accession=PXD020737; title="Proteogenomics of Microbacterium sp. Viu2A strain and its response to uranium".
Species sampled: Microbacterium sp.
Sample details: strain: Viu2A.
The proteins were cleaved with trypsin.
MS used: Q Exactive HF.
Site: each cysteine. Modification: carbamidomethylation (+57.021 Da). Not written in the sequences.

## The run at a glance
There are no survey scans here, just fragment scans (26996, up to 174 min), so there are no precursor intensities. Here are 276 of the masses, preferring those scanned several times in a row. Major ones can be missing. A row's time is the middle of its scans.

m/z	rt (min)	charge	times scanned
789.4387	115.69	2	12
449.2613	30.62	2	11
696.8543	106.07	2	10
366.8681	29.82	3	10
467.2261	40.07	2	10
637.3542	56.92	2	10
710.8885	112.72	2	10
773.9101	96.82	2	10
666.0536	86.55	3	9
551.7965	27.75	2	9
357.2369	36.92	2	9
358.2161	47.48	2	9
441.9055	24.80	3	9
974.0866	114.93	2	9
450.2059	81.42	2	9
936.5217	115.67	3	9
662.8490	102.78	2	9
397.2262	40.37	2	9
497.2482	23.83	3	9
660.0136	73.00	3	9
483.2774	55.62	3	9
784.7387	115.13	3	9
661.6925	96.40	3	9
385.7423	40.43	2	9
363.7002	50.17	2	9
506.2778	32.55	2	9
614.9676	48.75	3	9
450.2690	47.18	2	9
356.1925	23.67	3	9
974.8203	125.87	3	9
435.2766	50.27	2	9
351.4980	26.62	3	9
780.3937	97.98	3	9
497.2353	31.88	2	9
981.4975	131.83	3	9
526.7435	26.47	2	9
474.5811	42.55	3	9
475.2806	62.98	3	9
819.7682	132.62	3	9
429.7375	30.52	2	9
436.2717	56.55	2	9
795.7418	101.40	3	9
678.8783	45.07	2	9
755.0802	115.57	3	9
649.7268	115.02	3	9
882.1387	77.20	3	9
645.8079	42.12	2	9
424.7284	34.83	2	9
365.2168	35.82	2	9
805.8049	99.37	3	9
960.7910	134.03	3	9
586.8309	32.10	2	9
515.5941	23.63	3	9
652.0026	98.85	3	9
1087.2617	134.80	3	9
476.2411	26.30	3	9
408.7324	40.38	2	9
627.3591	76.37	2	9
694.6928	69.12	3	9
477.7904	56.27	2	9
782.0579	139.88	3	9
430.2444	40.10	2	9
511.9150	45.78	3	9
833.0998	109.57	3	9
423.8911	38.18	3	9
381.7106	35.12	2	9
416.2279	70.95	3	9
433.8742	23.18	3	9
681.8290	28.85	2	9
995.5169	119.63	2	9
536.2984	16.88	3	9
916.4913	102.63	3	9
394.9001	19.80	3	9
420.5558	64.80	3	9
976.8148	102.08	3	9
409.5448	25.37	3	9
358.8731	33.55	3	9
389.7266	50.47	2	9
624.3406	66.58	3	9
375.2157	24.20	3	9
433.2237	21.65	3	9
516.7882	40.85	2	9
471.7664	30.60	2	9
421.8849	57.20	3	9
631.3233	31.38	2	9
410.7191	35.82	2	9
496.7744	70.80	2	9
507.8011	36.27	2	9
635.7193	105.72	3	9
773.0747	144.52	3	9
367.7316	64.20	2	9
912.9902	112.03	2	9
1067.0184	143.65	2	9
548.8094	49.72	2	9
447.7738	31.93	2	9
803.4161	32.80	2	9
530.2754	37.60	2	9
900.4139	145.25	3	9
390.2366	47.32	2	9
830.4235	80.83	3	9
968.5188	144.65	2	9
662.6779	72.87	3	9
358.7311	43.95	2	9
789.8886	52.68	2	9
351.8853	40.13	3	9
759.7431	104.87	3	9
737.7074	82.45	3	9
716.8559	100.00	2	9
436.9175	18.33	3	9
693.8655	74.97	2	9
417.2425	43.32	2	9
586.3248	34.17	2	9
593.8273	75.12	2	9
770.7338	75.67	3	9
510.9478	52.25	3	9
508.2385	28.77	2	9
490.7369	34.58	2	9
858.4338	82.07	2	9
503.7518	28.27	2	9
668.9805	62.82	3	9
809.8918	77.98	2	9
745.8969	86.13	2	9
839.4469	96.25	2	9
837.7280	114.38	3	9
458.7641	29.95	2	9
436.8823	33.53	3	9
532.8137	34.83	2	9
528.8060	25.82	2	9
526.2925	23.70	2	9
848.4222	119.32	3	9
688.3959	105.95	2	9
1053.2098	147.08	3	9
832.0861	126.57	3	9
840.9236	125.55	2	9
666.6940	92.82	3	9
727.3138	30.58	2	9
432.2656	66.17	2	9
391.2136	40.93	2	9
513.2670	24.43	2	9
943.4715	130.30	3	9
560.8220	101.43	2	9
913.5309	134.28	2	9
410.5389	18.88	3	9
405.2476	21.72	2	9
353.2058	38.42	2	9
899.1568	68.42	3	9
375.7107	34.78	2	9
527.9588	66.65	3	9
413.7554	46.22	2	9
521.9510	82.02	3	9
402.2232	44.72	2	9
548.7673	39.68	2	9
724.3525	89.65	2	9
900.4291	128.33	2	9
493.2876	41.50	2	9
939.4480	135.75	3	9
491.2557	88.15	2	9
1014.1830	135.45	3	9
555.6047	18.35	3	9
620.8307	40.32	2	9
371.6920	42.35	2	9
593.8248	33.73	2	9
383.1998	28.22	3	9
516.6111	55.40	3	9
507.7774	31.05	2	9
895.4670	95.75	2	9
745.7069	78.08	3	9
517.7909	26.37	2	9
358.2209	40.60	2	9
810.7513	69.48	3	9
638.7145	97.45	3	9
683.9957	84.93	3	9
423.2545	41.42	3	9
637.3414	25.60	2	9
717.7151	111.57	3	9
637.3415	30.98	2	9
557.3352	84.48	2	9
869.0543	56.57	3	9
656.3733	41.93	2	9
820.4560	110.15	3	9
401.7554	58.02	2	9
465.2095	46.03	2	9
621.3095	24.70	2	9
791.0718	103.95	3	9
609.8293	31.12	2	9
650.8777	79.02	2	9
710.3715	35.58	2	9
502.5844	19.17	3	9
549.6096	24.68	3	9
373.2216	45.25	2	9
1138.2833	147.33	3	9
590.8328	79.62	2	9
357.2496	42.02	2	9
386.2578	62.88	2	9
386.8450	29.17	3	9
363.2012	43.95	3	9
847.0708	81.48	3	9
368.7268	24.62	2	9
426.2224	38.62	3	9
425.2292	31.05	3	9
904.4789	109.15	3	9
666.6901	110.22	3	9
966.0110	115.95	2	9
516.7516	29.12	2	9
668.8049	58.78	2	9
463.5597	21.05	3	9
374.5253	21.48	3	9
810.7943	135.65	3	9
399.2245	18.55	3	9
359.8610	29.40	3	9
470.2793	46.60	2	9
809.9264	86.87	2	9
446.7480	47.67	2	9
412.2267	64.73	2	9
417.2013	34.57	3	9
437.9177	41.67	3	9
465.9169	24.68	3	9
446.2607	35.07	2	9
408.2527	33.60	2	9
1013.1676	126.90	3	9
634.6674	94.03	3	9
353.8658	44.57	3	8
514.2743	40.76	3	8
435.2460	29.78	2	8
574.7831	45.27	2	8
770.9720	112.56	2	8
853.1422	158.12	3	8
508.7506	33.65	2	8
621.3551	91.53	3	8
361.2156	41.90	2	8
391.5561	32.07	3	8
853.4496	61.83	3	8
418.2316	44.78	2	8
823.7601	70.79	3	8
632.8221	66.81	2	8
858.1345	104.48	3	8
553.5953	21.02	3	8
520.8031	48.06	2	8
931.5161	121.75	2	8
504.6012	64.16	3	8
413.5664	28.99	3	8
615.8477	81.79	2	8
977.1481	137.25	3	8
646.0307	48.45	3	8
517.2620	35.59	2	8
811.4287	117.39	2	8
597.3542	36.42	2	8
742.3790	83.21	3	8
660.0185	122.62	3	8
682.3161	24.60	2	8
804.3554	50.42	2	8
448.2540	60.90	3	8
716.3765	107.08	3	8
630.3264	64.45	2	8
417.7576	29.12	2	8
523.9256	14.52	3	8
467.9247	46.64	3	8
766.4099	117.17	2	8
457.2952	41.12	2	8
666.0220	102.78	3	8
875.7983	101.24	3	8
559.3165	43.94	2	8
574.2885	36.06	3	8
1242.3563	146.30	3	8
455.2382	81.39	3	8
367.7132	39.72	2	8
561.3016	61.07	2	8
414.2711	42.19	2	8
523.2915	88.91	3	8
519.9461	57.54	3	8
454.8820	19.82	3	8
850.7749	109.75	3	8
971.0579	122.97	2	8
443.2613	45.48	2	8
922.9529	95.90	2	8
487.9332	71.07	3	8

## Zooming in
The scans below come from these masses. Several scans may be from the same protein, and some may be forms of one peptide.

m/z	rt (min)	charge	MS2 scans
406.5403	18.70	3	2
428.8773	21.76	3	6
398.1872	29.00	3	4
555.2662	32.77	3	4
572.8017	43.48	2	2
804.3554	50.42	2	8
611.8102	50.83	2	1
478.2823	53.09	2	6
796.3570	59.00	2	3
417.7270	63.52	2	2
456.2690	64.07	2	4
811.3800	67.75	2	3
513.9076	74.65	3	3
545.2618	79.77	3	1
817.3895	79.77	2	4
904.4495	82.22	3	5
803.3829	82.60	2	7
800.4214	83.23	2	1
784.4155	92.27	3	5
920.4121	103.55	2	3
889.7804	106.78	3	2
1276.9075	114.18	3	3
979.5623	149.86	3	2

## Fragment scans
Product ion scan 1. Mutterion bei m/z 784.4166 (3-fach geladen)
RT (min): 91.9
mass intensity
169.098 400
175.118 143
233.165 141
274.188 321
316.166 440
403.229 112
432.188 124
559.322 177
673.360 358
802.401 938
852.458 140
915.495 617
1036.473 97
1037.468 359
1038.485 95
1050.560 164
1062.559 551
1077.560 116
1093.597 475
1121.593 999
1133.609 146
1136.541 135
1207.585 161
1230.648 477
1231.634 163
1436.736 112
Peak annotations: y1 +R 175.12, y2 +V 274.19, y3 +E 403.23, y5 +GV 559.32, y6 +N 673.36, y7 +E 802.40, y8 +I 915.50, y9 +F 1062.56, y10 +A 1133.61, y11 +P 1230.65, b8 852.46, b10 +PT 1050.56, b11 +A 1121.59, b14 +PAF 1436.74, a11 1093.60, int AP 169.10, int PAF 316.17
Peptide call: GLLDARPEPTAPAFIENGVEVR
ID confidence: very high, 99%
Protein: Glucose-6-phosphate isomerase (pgi, A0A4Y4BCR0, Microbacterium maritypicum)

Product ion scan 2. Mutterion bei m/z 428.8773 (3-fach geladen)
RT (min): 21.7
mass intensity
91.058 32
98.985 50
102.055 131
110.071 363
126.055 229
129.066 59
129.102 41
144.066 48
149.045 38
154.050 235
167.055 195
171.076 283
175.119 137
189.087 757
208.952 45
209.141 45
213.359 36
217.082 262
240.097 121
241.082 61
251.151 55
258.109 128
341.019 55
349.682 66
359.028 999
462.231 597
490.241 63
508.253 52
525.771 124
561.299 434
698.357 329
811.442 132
Peak annotations: no ion series assigned
Peptide call: unassigned

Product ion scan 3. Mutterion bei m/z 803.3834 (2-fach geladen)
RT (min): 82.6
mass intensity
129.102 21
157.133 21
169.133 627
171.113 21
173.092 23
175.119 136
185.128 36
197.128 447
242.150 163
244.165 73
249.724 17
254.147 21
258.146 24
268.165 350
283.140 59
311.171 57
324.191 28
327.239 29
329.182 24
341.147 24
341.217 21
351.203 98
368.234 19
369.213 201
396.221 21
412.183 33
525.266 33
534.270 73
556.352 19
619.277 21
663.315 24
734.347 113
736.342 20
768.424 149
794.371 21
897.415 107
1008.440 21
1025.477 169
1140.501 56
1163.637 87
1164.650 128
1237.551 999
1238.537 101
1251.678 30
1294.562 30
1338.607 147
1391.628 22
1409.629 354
Peak annotations: y1 +R 175.12, y4 +MLD 534.27, y5 +E 663.32, y6 +A 734.35, y7 +Y 897.42, y8 +Q 1025.48, y9 +D 1140.50, y10 +P 1237.55, y10^2 619.28, y11 +T 1338.61, y12 +A 1409.63, b2 +PV 197.13, b3 +A 268.17, b4 +T 369.21, y8-NH3 1008.44, y12-H2O 1391.63, b4-H2O 351.20, a2 169.13, a4 341.22, precursor-H2O^2 794.37, int VA 171.11, int AT 173.09, int PDQ 341.15
Peptide call: PVATPDQYAEMLDR
ID confidence: very high, 99%
Protein: Fructose-bisphosphate aldolase (fbaA, A0AAD3X654, Microbacterium maritypicum)

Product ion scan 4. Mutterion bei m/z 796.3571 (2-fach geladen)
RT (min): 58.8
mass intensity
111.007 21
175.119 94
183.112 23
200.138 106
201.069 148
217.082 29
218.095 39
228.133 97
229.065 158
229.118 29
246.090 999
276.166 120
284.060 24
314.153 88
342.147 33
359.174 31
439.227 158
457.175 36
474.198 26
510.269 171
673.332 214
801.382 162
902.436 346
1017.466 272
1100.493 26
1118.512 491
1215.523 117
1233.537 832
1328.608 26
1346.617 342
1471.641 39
Peak annotations: y1 +R 175.12, y2 +T 276.17, y3 +Y 439.23, y4 +A 510.27, y5 +Y 673.33, y6 +Q 801.38, y7 +T 902.44, y8 +D 1017.47, y9 +T 1118.51, y10 +D 1233.54, y11 +I 1346.62, b2 +MN 246.09, b3 +I 359.17, b4 +D 474.20, y9-H2O 1100.49, y10-H2O 1215.52, y11-H2O 1328.61, b2-NH3 229.07, b3-NH3 342.15, b4-NH3 457.18, a2 218.10, int NI-CO 200.14, int DT 217.08, int NI 228.13, int ID 229.12
Peptide call: MNIDTDTQYAYTR
ID confidence: very high, 99%
Protein: Fructose-bisphosphate aldolase (fbaA, A0AAD3X654, Microbacterium maritypicum)

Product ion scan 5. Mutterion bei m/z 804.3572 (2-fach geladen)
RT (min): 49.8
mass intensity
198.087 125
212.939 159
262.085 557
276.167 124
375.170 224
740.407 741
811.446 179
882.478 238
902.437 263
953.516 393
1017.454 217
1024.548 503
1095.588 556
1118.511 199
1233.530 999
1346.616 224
Relative to scan 4, the neutral mass is about 16.00 Da heavier. Recurring here: scan 4's y2, y7, y8, y9, y10 and y11. Moved by the same mass: that scan's b2 to 262.09, b3 to 375.17.
Peak annotations: y2 +TR 276.17, y7 902.44, y8 +D 1017.45, y9 +T 1118.51, y10 +D 1233.53, y11 +I 1346.62, b2 +M[Oxidation]N 262.09, b3 +I 375.17, b2-CH4SO 198.09
Peptide call: M[Oxidation]NIDTDTQYAYTR
ID confidence: very high, 99%
Protein: Fructose-bisphosphate aldolase (fbaA, A0AAD3X654, Microbacterium maritypicum)
Apparently also in the isolation window: GIGEGVAAAAAPAPAQTR, 2+, precursor 804.43. Ions: y7 740.41, y8 811.45, y9 882.48, y10 953.52, y11 1024.55, y12 1095.59

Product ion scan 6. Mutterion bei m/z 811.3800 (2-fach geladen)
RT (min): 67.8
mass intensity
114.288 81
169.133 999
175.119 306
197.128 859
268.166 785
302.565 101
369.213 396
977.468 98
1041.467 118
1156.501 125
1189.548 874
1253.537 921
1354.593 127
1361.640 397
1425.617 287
Compared with scan 3, the neutral mass is about 15.99 Da heavier. Shared peaks include scan 3's b2, b3, b4 and y1. Moved by the same mass: scan 3's y8 to 1041.47, y9 to 1156.50, y10 to 1253.54, y11 to 1354.59.
Peak annotations: y1 +R 175.12, y8 1041.47, y9 +D 1156.50, y10 +P 1253.54, y11 +T 1354.59, b2 +PV 197.13, b3 +A 268.17, b4 +T 369.21, y8-CH4SO 977.47, y10-CH4SO 1189.55, y12-CH4SO 1361.64, a2 169.13
Peptide call: PVATPDQYAEM[Oxidation]LDR
ID confidence: high, 90%
Protein: Fructose-bisphosphate aldolase (fbaA, A0AAD3X654, Microbacterium maritypicum)

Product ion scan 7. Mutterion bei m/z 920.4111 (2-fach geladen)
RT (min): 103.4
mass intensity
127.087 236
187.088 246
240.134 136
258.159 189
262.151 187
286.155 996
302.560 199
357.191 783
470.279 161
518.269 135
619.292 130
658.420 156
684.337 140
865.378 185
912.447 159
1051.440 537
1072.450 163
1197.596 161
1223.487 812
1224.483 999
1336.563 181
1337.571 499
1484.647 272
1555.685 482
Peak annotations: y2 +SR 262.15, y7 865.38, y9 +GE 1051.44, y11 +GD 1223.49, y12 +L 1336.56, b2 +VW 286.16, b3 +A 357.19, a2 258.16, y11 isotope 1224.48
Peptide call: VWAFLGDGEMDEVESR
ID confidence: high, 90%
Protein: Pyruvate dehydrogenase (Acetyl-transferring), homodimeric type (aceE, A0ACD4BAR4, Microbacterium maritypicum)

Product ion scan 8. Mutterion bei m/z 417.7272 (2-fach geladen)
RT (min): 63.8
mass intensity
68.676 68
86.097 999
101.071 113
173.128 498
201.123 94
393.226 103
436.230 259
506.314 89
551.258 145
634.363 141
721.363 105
Peak annotations: y6 721.36, b2 +IS 201.12, a2 173.13, immonium L/I 86.10
Peptide call: ISVSSWR
ID confidence: very low, 35%
Protein: Aspartate aminotransferase family protein (MTE01_32870, A0A4Y3QQ86, Microbacterium testaceum), if the peptide is right

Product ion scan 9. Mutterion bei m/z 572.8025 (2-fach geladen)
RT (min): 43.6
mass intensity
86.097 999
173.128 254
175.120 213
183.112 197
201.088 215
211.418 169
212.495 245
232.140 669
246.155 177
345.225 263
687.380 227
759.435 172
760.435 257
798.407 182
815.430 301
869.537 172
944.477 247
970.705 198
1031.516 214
Peak annotations: y1 +R 175.12, y2 +G 232.14, y3 +I 345.23, y6 +DNI 687.38, y7 +Q 815.43, y8 +E 944.48, y9 +S 1031.52, y7-NH3 798.41, b2-H2O 183.11, a2 173.13, immonium L/I 86.10
Peptide call: LSEQDNIIGR
ID confidence: very high, 99%
Protein: Iron uptake transporter deferrochelatase/peroxidase subunit (efeB, A0ACD4B1V6, Microbacterium maritypicum)

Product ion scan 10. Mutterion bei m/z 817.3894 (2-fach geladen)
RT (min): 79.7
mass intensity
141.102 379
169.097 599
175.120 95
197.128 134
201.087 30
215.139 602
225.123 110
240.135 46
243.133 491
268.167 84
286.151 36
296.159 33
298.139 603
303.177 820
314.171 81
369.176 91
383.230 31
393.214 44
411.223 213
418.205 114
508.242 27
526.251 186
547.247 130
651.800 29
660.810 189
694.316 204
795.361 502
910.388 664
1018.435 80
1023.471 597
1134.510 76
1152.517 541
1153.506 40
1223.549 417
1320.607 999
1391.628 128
Peak annotations: y1 +R 175.12, y2 +Q 303.18, y3 +D 418.21, y4 +E 547.25, y5 +F 694.32, y6 +T 795.36, y7 +D 910.39, y8 +L 1023.47, y9 +E 1152.52, y10 +A 1223.55, y11 +P 1320.61, y11^2 660.81, y12 +A 1391.63, b2 +EL 243.13, b3 +A 314.17, b4 +P 411.22, y2-NH3 286.15, y9-H2O 1134.51, y11-H2O^2 651.80, b2-H2O 225.12, b3-H2O 296.16, b4-H2O 393.21, a2 215.14, a4 383.23, int AP-CO 141.10, int AP 169.10, int AE 201.09, int APA 240.14, int PAE 298.14, int APAE 369.18, int PAELD 526.25
Peptide call: ELAPAELDTFEDQR
ID confidence: very high, 99%
Protein: Large ribosomal subunit protein uL29 (rpmC, A0A4Y4B184, Microbacterium maritypicum)

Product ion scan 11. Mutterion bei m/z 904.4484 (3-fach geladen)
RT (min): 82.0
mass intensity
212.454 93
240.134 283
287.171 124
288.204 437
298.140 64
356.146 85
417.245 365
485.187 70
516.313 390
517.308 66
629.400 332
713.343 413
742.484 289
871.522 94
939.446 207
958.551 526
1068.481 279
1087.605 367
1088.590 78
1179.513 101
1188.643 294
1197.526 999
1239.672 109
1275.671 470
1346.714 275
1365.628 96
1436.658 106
Peak annotations: y2 +IR 288.20, y3 +E 417.25, y4 +V 516.31, y5 +L 629.40, y6 +L 742.48, y7 +E 871.52, y8 +S 958.55, y9 +E 1087.61, y10 +T 1188.64, y11 +S 1275.67, y12 +A 1346.71, b3 +KGT 287.17, b7 713.34, b9 +PE 939.45, b10 +E 1068.48, b11 +E 1197.53, b13 +PA 1365.63, b14 +A 1436.66, b11-H2O 1179.51, int PAA 240.13, int PAE 298.14, int EEP 356.15, int EEPE 485.19
Peptide call: KGTPAEEPEEEPAASTESELLVEIR
ID confidence: very high, 99%
Protein: Large conductance mechanosensitive channel protein MscL (mscL, A0ACD4B3H7, Microbacterium maritypicum)

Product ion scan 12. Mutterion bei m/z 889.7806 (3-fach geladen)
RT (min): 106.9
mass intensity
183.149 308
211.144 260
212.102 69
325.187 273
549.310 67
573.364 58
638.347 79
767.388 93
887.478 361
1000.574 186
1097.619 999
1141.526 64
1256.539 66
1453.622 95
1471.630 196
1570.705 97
Peak annotations: y5 573.36, y8 +AEN 887.48, y9 +L 1000.57, y10 +P 1097.62, y10^2 549.31, b2 +NP 212.10, b3 +I 325.19, b9 1141.53, b10 +D 1256.54, b13 +GSA 1471.63, b14 +V 1570.71, b13-H2O 1453.62, int PI-CO 183.15, int PI 211.14, int PLAENI 638.35
Peptide call: NPIFQSHMWDGSAVPLAENIEIAK
ID confidence: high, 90%
Protein: Fructose-bisphosphate aldolase (fbaA, A0AAD3X654, Microbacterium maritypicum)

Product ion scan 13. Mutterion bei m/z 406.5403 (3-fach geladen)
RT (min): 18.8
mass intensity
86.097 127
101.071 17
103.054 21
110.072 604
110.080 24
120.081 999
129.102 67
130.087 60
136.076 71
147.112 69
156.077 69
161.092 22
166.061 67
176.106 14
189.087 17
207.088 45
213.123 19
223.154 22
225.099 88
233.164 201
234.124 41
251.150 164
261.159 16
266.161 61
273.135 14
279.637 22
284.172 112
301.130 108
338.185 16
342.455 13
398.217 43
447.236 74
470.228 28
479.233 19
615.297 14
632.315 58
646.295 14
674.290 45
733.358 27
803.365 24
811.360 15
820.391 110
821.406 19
Peak annotations: y1 +K 147.11, y2 +H 284.17, y3 +Y 447.24, y5 +GQ 632.32, y6 +T 733.36, y7 +S 820.39, y8^2 +H 479.23, b2 +FL 261.16, b3 +H 398.22, y1-H2O 129.10, y1-NH3 130.09, y2-H2O 266.16, y4-NH3^2 279.64, y5-NH3 615.30, y7-NH3 803.37, y8-H2O^2 470.23, b4-H2O^2 234.12, a2 233.16, int ST-CO 161.09, int ST 189.09, int HS-H2O 207.09, int LH-CO 223.15, int HS 225.10, int LH 251.15, int YH-CO 273.14, int YH 301.13, immonium L/I 86.10, immonium Q 101.07, immonium H 110.07, immonium F 120.08, immonium Y 136.08
Peptide call: FLHSTGQYHK
ID confidence: very high, 99%
Protein: Glucose-6-phosphate isomerase (pgi, A0A4Y4BCR0, Microbacterium maritypicum)

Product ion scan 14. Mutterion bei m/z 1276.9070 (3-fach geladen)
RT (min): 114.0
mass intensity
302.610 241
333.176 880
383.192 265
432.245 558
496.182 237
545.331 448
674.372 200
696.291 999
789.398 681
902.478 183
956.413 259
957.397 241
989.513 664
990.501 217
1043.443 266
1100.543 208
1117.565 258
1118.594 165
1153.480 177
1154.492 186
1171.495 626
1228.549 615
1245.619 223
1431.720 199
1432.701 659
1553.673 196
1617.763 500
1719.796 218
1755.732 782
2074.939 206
Peak annotations: y3 +DAK 333.18, y4 +V 432.25, y5 +L 545.33, y6 +E 674.37, y7 +D 789.40, y8 +L 902.48, y9 +S 989.51, y10 +Q 1117.57, y11 +Q 1245.62, y12 +W 1431.72, y14 +GE 1617.76, b6 696.29, b8 +PY 956.41, b9 +S 1043.44, b10 +Q 1171.50, b14 1553.67, b16 +SD 1755.73, y10-NH3 1100.54, b10-H2O 1153.48, b10-NH3 1154.49, int GPLD 383.19
Peptide call: TVHDQDPYSQGPLDSDPEETGEWQQSLDELVDAK
ID confidence: very high, 99%
Protein: Pyruvate dehydrogenase (Acetyl-transferring), homodimeric type (aceE, A0ACD4BAR4, Microbacterium maritypicum)

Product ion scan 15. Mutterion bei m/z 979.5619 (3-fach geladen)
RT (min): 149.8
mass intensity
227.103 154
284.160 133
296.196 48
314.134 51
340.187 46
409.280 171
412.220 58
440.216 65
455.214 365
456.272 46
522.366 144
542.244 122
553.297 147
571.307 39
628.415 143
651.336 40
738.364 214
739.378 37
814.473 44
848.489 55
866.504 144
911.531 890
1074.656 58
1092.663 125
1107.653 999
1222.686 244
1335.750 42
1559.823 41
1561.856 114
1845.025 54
Peak annotations: y5 628.42, y7 +AD 814.47, y8 +P 911.53, y8^2 456.27, y10 +PV 1107.65, y11 +D 1222.69, y12 +L 1335.75, y14 +PE 1561.86, y17 +PVS 1845.03, b6 571.31, b9 +PVV 866.50, b11 +LL 1092.66, b5-H2O 440.22, b6-H2O 553.30, b9-H2O 848.49, b11-H2O 1074.66, int PE 227.10, int PVS 284.16, int PVV 296.20, int SPE 314.13, int PEL 340.19, int LPVV 409.28, int PELD 455.21, int PVVLL 522.37, int PELDPV 651.34
Peptide call: EGTGILPVVLLPVSPELDPVPADLQIVR
ID confidence: high, 90%
Protein: Glucose-6-phosphate isomerase (pgi, A0A4Y4BCR0, Microbacterium maritypicum)

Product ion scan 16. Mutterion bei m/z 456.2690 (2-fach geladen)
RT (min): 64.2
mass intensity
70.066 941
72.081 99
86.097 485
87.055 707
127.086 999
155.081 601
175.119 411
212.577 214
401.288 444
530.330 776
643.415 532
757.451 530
Peak annotations: y1 +R 175.12, y3 +LL 401.29, y4 +E 530.33, y5 +L 643.42, y6 +N 757.45, b2 +GP 155.08, a2 127.09, immonium P 70.07, immonium L/I 86.10, immonium N 87.06
Peptide call: GPNLELLR
ID confidence: moderate, 70%
Could also be: GPNIELLR [very low, 25%]
I/L variants: identical fragment masses.
Protein: 1-(5-phosphoribosyl)-5-[(5-phosphoribosylamino)methylideneamino] imidazole-4-carboxamide isomerase (hisA, A0A4Y4B3E9, Microbacterium maritypicum)

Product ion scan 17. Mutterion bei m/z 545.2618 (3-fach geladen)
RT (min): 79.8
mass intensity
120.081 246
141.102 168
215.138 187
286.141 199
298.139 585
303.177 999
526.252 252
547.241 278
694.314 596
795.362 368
The same neutral mass as scan 10, at another charge and at about the same time. The peaks in common include that scan's y2, y4, y5 and y6.
Peak annotations: y2 +QR 303.18, y4 +ED 547.24, y5 +F 694.31, y6 +T 795.36, a2 215.14, int PAE 298.14, int PAELD 526.25, immonium F 120.08
Peptide call: ELAPAELDTFEDQR
ID confidence: high, 90%
Protein: Large ribosomal subunit protein uL29 (rpmC, A0A4Y4B184, Microbacterium maritypicum)

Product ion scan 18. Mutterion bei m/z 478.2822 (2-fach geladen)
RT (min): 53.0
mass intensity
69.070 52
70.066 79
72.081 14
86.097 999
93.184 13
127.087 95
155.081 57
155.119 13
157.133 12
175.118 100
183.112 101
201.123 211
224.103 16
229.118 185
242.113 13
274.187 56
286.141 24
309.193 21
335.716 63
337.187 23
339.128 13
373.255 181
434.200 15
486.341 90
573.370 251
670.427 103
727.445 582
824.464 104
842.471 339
Peak annotations: y1 +R 175.12, y2 +V 274.19, y3 +V 373.26, y4 +I 486.34, y5 +S 573.37, y6 +P 670.43, y6^2 335.72, y7 +G 727.45, y8 +D 842.47, b2 +ID 229.12, b3 +G 286.14, y8-H2O 824.46, a2 201.12, int GP-CO 127.09, int GP 155.08, int GPS-H2O 224.10, int GPS 242.11, immonium P 70.07, immonium V 72.08, immonium L/I 86.10
Peptide call: IDGPSIVVR
ID confidence: very high, 99%
Protein: Pyruvate dehydrogenase (Acetyl-transferring), homodimeric type (aceE, A0ACD4BAR4, Microbacterium maritypicum)

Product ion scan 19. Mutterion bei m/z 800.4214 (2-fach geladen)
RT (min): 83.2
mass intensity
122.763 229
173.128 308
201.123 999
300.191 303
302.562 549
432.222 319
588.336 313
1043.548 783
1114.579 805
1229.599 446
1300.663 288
Peak annotations: y4 432.22, y10 1043.55, y11 +A 1114.58, y12 +D 1229.60, y13 +A 1300.66, b2 +SL 201.12, b3 +V 300.19, a2 173.13
Peptide call: SLVADAGAEQLLAEGR
ID confidence: high, 90%
Protein: Glycosyltransferase (PWF71_10720, A0AAJ5SHE8, Microbacterium maritypicum)

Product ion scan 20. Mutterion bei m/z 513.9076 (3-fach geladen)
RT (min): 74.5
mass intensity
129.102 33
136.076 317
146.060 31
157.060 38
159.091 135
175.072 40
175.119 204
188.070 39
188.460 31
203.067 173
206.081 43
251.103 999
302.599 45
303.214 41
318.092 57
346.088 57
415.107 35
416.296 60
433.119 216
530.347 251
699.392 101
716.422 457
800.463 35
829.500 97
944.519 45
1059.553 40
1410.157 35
Peak annotations: y1 +R 175.12, y2 +K 303.21, y3 +L 416.30, y4 +N 530.35, y5 +W 716.42, y6 +I 829.50, y7 +D 944.52, y8 +D 1059.55, y5-NH3 699.39, a2 251.10, int SD-CO 175.07, int SD 203.07, int SDD 318.09, int DDD 346.09, int SDDD 433.12, immonium Y 136.08, immonium W 159.09
Peptide call: DYSDDDIWNLKR
ID confidence: very high, 98%
Protein: Pyruvate dehydrogenase (Acetyl-transferring), homodimeric type (aceE, A0ACD4BAR4, Microbacterium maritypicum)

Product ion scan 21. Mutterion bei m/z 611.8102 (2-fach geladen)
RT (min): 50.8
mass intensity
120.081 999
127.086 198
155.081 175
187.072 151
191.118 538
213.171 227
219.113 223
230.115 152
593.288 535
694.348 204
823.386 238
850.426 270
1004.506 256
Peak annotations: y5 593.29, y8 +ASV 850.43, y10 +GP 1004.51, b2 +FA 219.11, a2 191.12, int GP-CO 127.09, int GP 155.08, immonium F 120.08
Peptide call: FAGPASVGPYEK
ID confidence: high, 90%
Protein: Uncharacterized protein (NMQ05_07415, A0ACD4BAE3, Microbacterium maritypicum)

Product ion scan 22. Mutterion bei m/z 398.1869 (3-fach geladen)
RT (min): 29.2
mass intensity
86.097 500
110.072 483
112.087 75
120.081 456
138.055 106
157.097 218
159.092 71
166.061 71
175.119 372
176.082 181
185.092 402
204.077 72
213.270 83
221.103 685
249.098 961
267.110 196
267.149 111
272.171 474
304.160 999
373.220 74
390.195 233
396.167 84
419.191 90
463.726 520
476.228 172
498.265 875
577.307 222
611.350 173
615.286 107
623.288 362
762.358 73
Peak annotations: y1 +R 175.12, y2 +E 304.16, y3 +D 419.19, y6^2 +FGR 390.20, y7^2 +F 463.73, b2 +EH 267.11, y5-NH3 615.29, y6-NH3 762.36, b2-H2O 249.10, b3-H2O 396.17, int FGRD 476.23, immonium H 110.07, immonium R-NH3 112.09, immonium F 120.08
Peptide call: EHFFGRDER
ID confidence: very high, 99%
Protein: Pyruvate dehydrogenase (Acetyl-transferring), homodimeric type (aceE, A0ACD4BAR4, Microbacterium maritypicum)

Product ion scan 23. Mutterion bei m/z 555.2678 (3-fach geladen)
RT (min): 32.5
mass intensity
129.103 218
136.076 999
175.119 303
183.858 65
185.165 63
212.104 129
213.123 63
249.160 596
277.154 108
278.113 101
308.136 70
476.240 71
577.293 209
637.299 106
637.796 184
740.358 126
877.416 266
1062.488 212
Peak annotations: y1 +R 175.12, y4 +SVD 476.24, y5 +T 577.29, y6 +Y 740.36, y7 +H 877.42, y9 +GQ 1062.49, y11^2 +PN 637.30, b2 +IY 277.15, a2 249.16, int NP 212.10, int YN 278.11, immonium Y 136.08
Peptide call: IYNPNGQHYTSVDR
ID confidence: very high, 99%
Protein: Pyruvate dehydrogenase (Acetyl-transferring), homodimeric type (aceE, A0ACD4BAR4, Microbacterium maritypicum)

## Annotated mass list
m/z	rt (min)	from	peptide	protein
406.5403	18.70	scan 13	FLHSTGQYHK	pgi
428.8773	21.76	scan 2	no label	-
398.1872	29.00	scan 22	EHFFGRDER	aceE
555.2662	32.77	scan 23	IYNPNGQHYTSVDR	aceE
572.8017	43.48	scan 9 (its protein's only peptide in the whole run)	LSEQDNIIGR	efeB (rests on one peptide)
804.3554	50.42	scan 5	M[Oxidation]NIDTDTQYAYTR	fbaA
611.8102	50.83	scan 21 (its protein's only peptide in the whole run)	FAGPASVGPYEK	Uncharacterized protein (A0ACD4BAE3) (rests on one peptide)
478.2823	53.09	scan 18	IDGPSIVVR	aceE
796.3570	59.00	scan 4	MNIDTDTQYAYTR	fbaA
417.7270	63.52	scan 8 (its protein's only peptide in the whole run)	ISVSSWR (only a guess)	Aspartate aminotransferase family protein (A0A4Y3QQ86), if the peptide is right (rests on one peptide)
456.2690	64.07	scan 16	GPNLELLR (I or L uncertain)	hisA
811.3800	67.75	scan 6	PVATPDQYAEM[Oxidation]LDR	fbaA
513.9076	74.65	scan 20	DYSDDDIWNLKR	aceE
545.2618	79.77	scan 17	ELAPAELDTFEDQR	rpmC
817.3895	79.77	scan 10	ELAPAELDTFEDQR	rpmC
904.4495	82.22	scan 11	KGTPAEEPEEEPAASTESELLVEIR	mscL
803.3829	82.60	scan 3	PVATPDQYAEMLDR	fbaA
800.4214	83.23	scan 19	SLVADAGAEQLLAEGR	Glycosyltransferase (A0AAJ5SHE8)
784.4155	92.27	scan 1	GLLDARPEPTAPAFIENGVEVR	pgi
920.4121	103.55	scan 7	VWAFLGDGEMDEVESR	aceE
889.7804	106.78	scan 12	NPIFQSHMWDGSAVPLAENIEIAK	fbaA
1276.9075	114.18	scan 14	TVHDQDPYSQGPLDSDPEETGEWQQSLDELVDAK	aceE
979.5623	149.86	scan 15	EGTGILPVVLLPVSPELDPVPADLQIVR	pgi

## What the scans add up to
- Scans 1, 13 and 15: 3 peptides of Glucose-6-phosphate isomerase (pgi, A0A4Y4BCR0, Microbacterium maritypicum). These scans cover residues 280-307, 368-389 and 455-464 of its 535 residues.
- Scans 3, 4, 5, 6 and 12: 3 peptides of Fructose-bisphosphate aldolase (fbaA, A0AAD3X654, Microbacterium maritypicum). These scans cover residues 2-15, 122-145 and 272-284 of its 342 residues.
- Scans 7, 14, 18, 20, 22 and 23: 6 peptides of Pyruvate dehydrogenase (Acetyl-transferring), homodimeric type (aceE, A0ACD4BAR4, Microbacterium maritypicum). These scans cover residues 2-35, 233-248, 344-352, 359-370, 550-563 and 860-868 of its 908 residues.